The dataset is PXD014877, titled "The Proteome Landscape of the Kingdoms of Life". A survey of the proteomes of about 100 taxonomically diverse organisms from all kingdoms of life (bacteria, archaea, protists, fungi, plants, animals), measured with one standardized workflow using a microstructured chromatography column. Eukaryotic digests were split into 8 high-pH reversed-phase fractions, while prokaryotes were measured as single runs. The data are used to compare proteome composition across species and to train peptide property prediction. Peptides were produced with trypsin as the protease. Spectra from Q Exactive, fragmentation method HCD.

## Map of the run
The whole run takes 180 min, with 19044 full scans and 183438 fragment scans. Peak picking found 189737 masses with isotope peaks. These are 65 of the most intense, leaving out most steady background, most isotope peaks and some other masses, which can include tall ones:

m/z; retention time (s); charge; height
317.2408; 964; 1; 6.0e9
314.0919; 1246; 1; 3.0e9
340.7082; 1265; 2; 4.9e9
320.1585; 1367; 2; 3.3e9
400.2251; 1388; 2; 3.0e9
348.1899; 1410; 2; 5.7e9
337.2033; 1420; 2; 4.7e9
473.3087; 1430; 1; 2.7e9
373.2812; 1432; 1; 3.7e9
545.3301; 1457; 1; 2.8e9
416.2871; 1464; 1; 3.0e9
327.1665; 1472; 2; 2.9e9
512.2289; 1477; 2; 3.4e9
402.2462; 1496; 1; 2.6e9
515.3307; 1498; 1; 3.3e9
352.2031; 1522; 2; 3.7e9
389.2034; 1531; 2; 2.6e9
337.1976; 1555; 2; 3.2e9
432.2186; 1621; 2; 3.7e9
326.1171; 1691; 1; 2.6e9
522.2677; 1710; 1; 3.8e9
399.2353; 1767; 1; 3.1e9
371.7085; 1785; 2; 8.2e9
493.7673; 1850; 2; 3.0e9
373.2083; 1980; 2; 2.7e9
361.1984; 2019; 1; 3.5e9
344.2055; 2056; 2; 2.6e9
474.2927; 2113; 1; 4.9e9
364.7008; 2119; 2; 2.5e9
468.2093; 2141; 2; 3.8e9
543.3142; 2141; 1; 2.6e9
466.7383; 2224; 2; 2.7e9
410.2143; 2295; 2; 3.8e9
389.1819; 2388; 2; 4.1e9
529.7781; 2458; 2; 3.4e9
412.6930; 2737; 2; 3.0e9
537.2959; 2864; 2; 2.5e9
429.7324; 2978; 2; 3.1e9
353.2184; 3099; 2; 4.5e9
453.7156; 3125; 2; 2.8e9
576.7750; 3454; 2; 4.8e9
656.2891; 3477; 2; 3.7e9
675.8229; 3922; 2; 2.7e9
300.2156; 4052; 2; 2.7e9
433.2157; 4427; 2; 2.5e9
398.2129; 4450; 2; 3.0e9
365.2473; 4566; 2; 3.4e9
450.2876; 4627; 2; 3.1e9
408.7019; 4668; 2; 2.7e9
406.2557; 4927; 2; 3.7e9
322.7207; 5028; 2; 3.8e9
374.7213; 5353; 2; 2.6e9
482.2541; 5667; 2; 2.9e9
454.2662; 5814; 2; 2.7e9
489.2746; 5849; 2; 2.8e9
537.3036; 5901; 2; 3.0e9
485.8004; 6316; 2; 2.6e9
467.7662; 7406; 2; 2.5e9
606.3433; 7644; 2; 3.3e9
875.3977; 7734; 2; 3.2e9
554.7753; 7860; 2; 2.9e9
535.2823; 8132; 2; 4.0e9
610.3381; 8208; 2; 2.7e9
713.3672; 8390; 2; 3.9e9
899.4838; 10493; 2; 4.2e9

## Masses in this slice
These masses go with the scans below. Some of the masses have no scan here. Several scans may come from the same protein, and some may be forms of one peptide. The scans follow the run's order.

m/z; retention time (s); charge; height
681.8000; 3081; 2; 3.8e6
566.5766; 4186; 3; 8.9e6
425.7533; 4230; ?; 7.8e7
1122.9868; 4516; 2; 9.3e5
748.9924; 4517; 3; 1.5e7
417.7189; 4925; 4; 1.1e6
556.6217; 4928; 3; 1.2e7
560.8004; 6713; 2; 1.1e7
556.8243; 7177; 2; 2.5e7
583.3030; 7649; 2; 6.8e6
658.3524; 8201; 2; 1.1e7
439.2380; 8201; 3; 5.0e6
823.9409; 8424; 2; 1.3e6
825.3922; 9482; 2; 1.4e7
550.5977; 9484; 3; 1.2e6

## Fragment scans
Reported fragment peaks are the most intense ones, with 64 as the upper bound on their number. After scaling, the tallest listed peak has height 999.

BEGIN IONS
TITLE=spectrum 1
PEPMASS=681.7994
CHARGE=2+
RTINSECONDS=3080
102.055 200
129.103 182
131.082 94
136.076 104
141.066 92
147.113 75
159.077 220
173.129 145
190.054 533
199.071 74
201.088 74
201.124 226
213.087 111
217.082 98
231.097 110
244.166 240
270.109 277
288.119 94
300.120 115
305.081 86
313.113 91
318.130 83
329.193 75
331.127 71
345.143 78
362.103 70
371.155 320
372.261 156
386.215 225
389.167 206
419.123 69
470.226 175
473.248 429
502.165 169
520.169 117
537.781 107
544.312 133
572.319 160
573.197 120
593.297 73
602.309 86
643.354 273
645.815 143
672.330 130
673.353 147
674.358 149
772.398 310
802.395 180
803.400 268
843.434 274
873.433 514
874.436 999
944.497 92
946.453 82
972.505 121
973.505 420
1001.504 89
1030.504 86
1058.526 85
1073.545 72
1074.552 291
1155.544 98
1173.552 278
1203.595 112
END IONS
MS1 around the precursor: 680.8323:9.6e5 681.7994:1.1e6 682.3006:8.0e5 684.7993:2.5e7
Proposed peptide: [Acetyl]-M[Oxidation]DGGTAEAVSGPGR
Probability: 99%
Ions assigned: E immonium (102.06), b1 (190.05), b2 (305.08), y3 (329.19), int(DGGT) (331.13), b3 (362.10), y4 (386.22), b4 (419.12), y5 (473.25), b5-18 (502.17), b5 (520.17), y6 (572.32), b6-18 (573.20), y7 (643.35), y8 (772.40), y9 (843.43), y11 (1001.50), y12 (1058.53), y13-18 (1155.54), y13 (1173.55)

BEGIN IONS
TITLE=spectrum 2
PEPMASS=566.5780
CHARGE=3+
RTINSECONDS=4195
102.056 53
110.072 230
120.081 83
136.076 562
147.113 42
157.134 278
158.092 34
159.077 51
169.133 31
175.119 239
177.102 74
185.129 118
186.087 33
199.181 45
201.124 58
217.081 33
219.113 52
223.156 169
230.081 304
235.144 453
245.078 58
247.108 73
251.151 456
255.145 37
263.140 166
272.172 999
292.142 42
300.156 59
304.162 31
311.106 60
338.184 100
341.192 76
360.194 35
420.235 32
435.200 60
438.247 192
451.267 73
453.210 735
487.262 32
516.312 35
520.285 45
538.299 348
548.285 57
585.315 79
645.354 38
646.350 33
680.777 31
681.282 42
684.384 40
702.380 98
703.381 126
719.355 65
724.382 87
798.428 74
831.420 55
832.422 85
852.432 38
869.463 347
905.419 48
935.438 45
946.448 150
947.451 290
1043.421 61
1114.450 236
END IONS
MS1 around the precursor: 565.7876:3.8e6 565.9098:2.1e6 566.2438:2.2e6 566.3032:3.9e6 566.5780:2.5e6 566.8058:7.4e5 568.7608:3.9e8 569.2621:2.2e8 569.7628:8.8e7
Proposed peptide: unassigned

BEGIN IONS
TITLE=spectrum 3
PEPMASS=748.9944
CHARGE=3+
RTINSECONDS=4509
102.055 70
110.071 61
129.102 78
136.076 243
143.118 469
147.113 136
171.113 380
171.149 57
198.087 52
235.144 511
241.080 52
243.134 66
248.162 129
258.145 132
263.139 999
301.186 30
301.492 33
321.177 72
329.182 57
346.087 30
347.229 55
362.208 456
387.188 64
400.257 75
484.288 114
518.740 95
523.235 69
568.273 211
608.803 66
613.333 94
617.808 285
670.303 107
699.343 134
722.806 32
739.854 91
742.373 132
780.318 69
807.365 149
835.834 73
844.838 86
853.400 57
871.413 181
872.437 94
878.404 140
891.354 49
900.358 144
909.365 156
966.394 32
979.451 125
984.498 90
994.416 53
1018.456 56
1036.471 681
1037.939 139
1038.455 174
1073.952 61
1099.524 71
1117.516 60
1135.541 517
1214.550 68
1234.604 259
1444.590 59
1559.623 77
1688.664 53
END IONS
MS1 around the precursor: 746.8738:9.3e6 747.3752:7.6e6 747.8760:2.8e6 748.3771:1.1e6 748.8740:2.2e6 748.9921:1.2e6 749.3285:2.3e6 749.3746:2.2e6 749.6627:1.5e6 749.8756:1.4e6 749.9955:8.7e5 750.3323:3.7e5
Proposed peptide: VASGLEEDDDDDLEEEHVTK
Probability: 99%
Ions assigned: E immonium (102.06), H immonium (110.07), y1-18 (129.10), a2 (143.12), y1 (147.11), b2 (171.11), y2 (248.16), b3 (258.15), int(ASGL) (329.18), int(DDD) (346.09), y3 (347.23), int(SGLE) (387.19), y4 (484.29), y5 (613.33), y12^2 (722.81), y6 (742.37), y13^2 (780.32), y14-18^2 (835.83), y14^2 (844.84), y7-18 (853.40), y7 (871.41), y15-18^2 (900.36), y15^2 (909.37), y8 (984.50), y17^2 (994.42), y18^2 (1037.94), y9 (1099.52), y10 (1214.55), y12 (1444.59), y13 (1559.62), y14 (1688.66)
Probable second peptide in the scan: VYVVGTAHFSDSSK (2+, m/z 748.87): b2 (263.14), y3 (321.18), b3 (362.21), y5 (523.24), y6 (670.30), y7 (807.37), y8 (878.40), y9 (979.45), y10 (1036.47), y11 (1135.54), y12 (1234.60)

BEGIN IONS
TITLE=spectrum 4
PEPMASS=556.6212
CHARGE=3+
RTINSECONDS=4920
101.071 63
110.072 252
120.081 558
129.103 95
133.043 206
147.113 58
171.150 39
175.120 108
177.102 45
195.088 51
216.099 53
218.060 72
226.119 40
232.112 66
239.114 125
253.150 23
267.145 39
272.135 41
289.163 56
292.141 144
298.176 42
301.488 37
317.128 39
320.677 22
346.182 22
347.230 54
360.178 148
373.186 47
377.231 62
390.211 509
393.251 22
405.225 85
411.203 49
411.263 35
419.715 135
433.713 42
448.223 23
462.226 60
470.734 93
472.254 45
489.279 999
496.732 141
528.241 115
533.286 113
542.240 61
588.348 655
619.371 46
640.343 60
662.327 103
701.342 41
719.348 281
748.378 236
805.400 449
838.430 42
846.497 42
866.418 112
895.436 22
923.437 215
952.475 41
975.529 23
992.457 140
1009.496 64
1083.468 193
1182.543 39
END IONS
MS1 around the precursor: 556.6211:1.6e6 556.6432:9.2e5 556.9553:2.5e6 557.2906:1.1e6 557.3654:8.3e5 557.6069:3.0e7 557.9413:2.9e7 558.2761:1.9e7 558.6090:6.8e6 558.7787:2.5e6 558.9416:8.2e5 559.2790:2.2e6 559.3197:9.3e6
Proposed peptide: THSQLSQFVHEVQK
Probability: 60%
Ions assigned: Q immonium (101.07), H immonium (110.07), F immonium (120.08), y1-18 (129.10), y1 (147.11), b2 (239.11), y5^2 (320.68), y5 (640.34)
Probable second peptide in the scan: PGHLQEGFGC[Carbamidomethyl]VVTNR (3+, m/z 557.61): y1 (175.12), y2 (289.16), b3 (292.14), y3 (390.21), b4 (405.23), y4 (489.28), b5 (533.29), y5 (588.35), b6 (662.33), b7 (719.35), y6 (748.38), y7 (805.40), b8 (866.42), b9 (923.44), b10 (1083.47), b11 (1182.54)

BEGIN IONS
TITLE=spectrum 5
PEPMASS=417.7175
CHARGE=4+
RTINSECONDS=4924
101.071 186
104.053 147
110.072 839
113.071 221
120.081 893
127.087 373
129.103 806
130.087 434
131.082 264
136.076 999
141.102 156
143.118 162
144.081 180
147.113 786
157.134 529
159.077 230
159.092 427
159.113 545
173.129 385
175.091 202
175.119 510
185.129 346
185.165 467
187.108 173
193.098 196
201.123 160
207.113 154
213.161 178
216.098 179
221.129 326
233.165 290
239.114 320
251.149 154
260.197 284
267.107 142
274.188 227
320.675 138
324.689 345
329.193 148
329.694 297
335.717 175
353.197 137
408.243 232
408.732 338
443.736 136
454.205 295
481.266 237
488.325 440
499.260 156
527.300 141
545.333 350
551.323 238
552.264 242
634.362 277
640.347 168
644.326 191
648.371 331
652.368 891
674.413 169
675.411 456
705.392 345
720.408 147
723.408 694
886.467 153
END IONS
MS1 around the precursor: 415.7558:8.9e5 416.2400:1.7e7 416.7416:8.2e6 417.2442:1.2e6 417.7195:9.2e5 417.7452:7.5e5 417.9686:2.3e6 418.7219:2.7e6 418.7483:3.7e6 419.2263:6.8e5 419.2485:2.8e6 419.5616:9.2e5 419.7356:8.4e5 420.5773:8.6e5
Proposed peptide: THSQLSQFVHEVQK
Probability: 90%
Ions assigned: Q immonium (101.07), H immonium (110.07), F immonium (120.08), y1-18 (129.10), y1-17 (130.09), y1 (147.11), b2 (239.11), y5^2 (320.68), b4 (454.21), y8-17^2 (499.26), y5 (640.35)

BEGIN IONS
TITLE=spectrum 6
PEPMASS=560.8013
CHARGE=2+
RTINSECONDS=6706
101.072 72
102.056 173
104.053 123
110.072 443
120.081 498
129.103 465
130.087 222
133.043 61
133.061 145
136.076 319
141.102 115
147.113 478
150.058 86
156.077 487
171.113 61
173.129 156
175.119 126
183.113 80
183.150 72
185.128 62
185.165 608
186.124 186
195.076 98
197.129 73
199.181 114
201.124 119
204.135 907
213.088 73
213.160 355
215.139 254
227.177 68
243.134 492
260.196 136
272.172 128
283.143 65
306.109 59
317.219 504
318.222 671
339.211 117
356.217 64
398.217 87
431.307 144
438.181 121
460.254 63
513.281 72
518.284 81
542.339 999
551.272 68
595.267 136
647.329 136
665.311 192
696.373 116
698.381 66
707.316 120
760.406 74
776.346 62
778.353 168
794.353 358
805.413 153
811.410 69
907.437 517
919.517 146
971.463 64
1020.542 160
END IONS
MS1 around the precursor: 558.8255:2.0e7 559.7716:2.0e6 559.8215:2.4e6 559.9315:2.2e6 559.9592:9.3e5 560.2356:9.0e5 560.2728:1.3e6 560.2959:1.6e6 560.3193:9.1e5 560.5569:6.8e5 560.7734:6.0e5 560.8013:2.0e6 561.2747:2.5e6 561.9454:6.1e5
Proposed peptide: VLIENLC[Carbamidomethyl]MK picked at isotope +1
Probability: 99%
Ions assigned: E immonium (102.06), M immonium (104.05), y1-18 (129.10), y1-17 (130.09), C(cam) immonium (133.04), y1 (147.11), a2 (185.17), b2 (213.16), int(LIE) (356.22), y3 (438.18), y4 (551.27), y5 (665.31), y6-18 (776.35), y6 (794.35), y7 (907.44)

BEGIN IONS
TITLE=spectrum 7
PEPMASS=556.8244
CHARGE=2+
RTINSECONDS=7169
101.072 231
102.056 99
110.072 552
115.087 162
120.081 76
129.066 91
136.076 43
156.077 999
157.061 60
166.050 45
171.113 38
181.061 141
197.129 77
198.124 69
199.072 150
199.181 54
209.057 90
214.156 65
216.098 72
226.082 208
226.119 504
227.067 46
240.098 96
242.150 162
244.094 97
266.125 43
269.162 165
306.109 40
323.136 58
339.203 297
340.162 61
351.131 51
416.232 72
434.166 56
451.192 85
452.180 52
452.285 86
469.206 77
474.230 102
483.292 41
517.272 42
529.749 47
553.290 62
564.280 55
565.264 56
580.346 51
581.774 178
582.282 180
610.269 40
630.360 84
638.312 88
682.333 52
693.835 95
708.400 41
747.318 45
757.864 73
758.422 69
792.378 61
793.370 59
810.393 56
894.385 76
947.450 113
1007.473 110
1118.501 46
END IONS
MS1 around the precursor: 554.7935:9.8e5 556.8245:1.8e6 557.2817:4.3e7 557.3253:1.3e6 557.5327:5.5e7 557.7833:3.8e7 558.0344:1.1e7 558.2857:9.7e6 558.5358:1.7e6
Proposed peptide: LGALQLINDR
Probability: 90%
Ions assigned: Q immonium (101.07), b2 (171.11), a3 (214.16), b3 (242.15), b5 (483.29), y4 (517.27), y5 (630.36), y6 (758.42)

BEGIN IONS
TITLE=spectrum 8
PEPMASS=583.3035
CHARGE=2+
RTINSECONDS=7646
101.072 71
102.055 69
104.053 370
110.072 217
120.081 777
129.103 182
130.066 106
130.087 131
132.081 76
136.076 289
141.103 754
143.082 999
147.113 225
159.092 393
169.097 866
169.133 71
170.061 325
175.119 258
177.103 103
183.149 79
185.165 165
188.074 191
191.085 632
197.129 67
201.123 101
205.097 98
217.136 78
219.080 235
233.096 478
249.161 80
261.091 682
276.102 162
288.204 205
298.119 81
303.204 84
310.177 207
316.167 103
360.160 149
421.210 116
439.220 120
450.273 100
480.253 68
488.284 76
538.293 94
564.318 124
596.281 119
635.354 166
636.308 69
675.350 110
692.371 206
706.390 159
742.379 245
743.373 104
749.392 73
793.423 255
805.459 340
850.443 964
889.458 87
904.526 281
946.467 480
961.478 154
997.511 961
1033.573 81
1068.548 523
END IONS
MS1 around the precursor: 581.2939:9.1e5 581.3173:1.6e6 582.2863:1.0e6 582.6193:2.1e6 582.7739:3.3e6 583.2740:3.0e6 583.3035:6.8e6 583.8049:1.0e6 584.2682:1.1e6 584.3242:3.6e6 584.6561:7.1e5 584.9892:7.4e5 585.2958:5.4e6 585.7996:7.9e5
Proposed peptide: PAFGSAFAELR
Probability: 99%
Ions assigned: E immonium (102.06), F immonium (120.08), a2 (141.10), b2 (169.10), y1 (175.12), y2 (288.20), b3 (316.17), y4 (488.28), y5 (635.35), y6 (706.39), y7 (793.42), y8 (850.44), y9 (997.51), y10 (1068.55)

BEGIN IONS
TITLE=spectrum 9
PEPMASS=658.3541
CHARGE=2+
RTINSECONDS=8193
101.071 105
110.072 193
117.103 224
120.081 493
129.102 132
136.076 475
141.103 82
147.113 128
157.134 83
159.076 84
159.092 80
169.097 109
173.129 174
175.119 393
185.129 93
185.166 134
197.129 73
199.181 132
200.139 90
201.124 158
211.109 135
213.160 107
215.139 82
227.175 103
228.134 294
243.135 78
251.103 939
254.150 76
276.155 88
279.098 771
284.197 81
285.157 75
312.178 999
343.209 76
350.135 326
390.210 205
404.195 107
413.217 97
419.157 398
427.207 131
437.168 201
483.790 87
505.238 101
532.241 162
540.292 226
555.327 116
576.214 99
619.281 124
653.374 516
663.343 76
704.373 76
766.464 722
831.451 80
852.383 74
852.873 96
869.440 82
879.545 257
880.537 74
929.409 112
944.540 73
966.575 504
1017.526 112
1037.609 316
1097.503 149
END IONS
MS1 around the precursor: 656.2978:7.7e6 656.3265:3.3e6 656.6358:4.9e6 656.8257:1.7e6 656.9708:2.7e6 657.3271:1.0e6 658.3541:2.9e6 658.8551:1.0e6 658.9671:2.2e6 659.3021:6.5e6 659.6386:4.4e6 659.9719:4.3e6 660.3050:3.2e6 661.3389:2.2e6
Proposed peptide: DYASILLLDHR
Probability: 99%
Ions assigned: H immonium (110.07), Y immonium (136.08), int(AS) (159.08), int(SI-28) (173.13), y1 (175.12), int(IL-28) (199.18), int(SI) (201.12), int(IL) (227.18), a2 (251.10), b2 (279.10), y2 (312.18), b3 (350.14), b4-18 (419.16), y3 (427.21), b4 (437.17), y8^2 (483.79), b5-18 (532.24), y4 (540.29), y5 (653.37), b6 (663.34), y6 (766.46), y7 (879.55), y8 (966.58), y9 (1037.61)

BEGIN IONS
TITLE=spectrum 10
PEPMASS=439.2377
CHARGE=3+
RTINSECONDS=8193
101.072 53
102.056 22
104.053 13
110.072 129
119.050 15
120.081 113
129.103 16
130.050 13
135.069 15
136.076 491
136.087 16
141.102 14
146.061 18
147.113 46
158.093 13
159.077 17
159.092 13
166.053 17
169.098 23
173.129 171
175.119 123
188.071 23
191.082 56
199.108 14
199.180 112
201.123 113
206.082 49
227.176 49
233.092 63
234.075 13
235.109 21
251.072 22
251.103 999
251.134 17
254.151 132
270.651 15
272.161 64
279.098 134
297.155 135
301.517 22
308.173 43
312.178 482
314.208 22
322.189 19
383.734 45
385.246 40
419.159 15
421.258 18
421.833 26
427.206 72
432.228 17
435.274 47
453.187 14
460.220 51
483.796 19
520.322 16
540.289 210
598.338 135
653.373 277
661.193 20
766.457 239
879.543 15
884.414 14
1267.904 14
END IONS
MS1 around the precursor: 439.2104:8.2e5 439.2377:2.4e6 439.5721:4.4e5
Same neutral mass as scan 9, in a different charge state and at about the same time. Shared peaks include that scan's y1, y2, y3, y4, y5, y6, y7 and y8^2.
Proposed peptide: DYASILLLDHR
Probability: 99%
Ions assigned: H immonium (110.07), Y immonium (136.08), y1-17 (158.09), int(AS) (159.08), int(SI-28) (173.13), y1 (175.12), int(IL-28) (199.18), int(SI) (201.12), int(IL) (227.18), int(YA) (235.11), a2 (251.10), int(ASI-18) (254.15), y4^2 (270.65), int(ASI) (272.16), b2 (279.10), y2 (312.18), int(SIL) (314.21), y6^2 (383.73), int(ASIL) (385.25), b4-18 (419.16), y3 (427.21), y8^2 (483.80), y4 (540.29), y5 (653.37), y6 (766.46), y7 (879.54)

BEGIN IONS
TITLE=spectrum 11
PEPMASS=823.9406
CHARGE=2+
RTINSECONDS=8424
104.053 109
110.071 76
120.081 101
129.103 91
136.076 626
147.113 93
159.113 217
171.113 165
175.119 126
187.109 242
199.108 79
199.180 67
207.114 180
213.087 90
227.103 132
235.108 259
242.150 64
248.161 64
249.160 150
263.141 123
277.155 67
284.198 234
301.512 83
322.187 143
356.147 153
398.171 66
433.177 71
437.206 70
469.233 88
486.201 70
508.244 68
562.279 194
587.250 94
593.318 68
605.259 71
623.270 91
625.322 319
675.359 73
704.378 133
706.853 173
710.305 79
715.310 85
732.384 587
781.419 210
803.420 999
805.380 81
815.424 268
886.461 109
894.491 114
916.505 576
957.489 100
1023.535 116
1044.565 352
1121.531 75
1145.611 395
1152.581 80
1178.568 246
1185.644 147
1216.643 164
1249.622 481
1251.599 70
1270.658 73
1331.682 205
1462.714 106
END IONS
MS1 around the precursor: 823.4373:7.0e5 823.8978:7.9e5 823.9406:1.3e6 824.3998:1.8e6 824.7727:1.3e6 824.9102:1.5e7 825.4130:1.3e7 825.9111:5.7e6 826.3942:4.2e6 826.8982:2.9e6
Proposed peptide: AVIIAGGTMQPVADFR picked at isotope +1
Probability: 99%
Ions assigned: M immonium (104.05), F immonium (120.08), b2 (171.11), y1 (175.12), b3 (284.20), y2 (322.19), y4 (508.24), y6 (704.38), y10 (1121.53), y11 (1178.57), y12 (1249.62)

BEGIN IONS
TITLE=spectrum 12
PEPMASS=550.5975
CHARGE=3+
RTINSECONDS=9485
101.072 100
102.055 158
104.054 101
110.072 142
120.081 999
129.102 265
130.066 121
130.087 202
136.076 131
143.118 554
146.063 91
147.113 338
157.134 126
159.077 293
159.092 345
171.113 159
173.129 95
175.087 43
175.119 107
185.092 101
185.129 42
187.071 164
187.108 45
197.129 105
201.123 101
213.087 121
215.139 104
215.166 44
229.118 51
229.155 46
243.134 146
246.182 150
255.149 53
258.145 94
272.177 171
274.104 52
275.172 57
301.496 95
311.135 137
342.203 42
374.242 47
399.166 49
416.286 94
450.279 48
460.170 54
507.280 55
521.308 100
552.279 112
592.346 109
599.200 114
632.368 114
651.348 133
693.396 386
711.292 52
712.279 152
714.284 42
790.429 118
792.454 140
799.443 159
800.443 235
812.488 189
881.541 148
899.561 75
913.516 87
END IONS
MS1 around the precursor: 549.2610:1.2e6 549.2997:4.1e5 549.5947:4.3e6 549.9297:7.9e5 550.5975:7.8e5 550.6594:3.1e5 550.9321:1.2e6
Proposed peptide: DASGEPDWVTAFVQK
Probability: 99%
Ions assigned: Q immonium (101.07), E immonium (102.06), F immonium (120.08), y1-18 (129.10), y1-17 (130.09), y1 (147.11), a2 (159.08), W immonium (159.09), b2 (187.07), y2-17 (258.15), b3 (274.10), y2 (275.17), y3 (374.24), int(PDW) (399.17), b5 (460.17), y4 (521.31), y5 (592.35), y6 (693.40), y7 (792.45)

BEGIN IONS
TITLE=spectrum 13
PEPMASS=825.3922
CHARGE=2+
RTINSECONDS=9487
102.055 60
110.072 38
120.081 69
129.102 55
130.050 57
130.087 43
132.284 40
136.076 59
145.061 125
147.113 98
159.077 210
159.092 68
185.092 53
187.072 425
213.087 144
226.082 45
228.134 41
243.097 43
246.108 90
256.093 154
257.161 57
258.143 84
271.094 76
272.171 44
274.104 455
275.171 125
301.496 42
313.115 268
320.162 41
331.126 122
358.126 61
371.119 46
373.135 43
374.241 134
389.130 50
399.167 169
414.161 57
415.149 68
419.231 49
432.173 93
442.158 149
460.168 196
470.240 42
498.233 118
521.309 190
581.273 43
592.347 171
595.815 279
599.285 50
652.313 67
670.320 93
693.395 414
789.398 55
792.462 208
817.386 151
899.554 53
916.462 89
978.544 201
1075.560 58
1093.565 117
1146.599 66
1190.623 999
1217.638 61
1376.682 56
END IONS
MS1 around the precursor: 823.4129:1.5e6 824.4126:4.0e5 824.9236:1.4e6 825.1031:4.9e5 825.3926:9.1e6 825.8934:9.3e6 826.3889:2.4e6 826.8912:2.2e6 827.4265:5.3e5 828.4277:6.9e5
The same neutral mass as scan 12, at another charge and at about the same time. The peaks in common include that scan's b5, y1, y2, y3, y4, y5, y6 and y7.
Proposed peptide: DASGEPDWVTAFVQK
Probability: 99%
Ions assigned: E immonium (102.06), F immonium (120.08), y1-18 (129.10), y1-17 (130.09), int(SG) (145.06), y1 (147.11), a2 (159.08), W immonium (159.09), int(PD-28) (185.09), b2 (187.07), int(PD) (213.09), int(VQ) (228.13), a3 (246.11), b3-18 (256.09), y2-18 (257.16), y2-17 (258.14), b3 (274.10), y2 (275.17), b4-18 (313.12), int(TAF) (320.16), b4 (331.13), y3 (374.24), int(PDW) (399.17), int(VTAF) (419.23), a5 (432.17), b5-18 (442.16), b5 (460.17), int(PDWV) (498.23), y4 (521.31), y5 (592.35), y10^2 (595.82), int(PDWVT) (599.29), int(PDWVTA) (670.32), y6 (693.40), y7 (792.46), y8 (978.54), y9-18 (1075.56), y9 (1093.57), y10 (1190.62), y12 (1376.68)

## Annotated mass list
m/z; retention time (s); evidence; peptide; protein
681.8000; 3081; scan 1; [Acetyl]-M[Oxidation]DGGTAEAVSGPGR; DDX11
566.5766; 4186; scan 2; unassigned; -
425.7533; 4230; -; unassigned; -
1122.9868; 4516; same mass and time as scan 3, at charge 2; VASGLEEDDDDDLEEEHVTK; DDX11
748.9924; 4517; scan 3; VASGLEEDDDDDLEEEHVTK; DDX11
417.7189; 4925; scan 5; THSQLSQFVHEVQK; DDX11
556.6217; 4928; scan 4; THSQLSQFVHEVQK (uncertain); DDX11, if the peptide is right
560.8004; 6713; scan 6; VLIENLC[Carbamidomethyl]MK picked at isotope +1; DDX11
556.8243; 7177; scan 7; LGALQLINDR; DDX11
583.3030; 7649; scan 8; PAFGSAFAELR; DDX11
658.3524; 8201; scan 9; DYASILLLDHR; DDX11
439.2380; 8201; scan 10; DYASILLLDHR; DDX11
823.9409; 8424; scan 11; AVIIAGGTMQPVADFR picked at isotope +1; DDX11
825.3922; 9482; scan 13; DASGEPDWVTAFVQK; DDX11
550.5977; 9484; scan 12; DASGEPDWVTAFVQK; DDX11

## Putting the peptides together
- Scans 1, 3, 5, 6, 7, 8, 9, 10, 11, 12 and 13: 9 peptides of ATP-dependent DNA helicase DDX11 (DDX11, A0A8V0Y861). These scans cover residues 1-14, 106-120, 210-229, 236-249, 276-285, 620-635, 835-843, 858-868 and 890-900 of its 908 residues. Scan 4 may belong here too.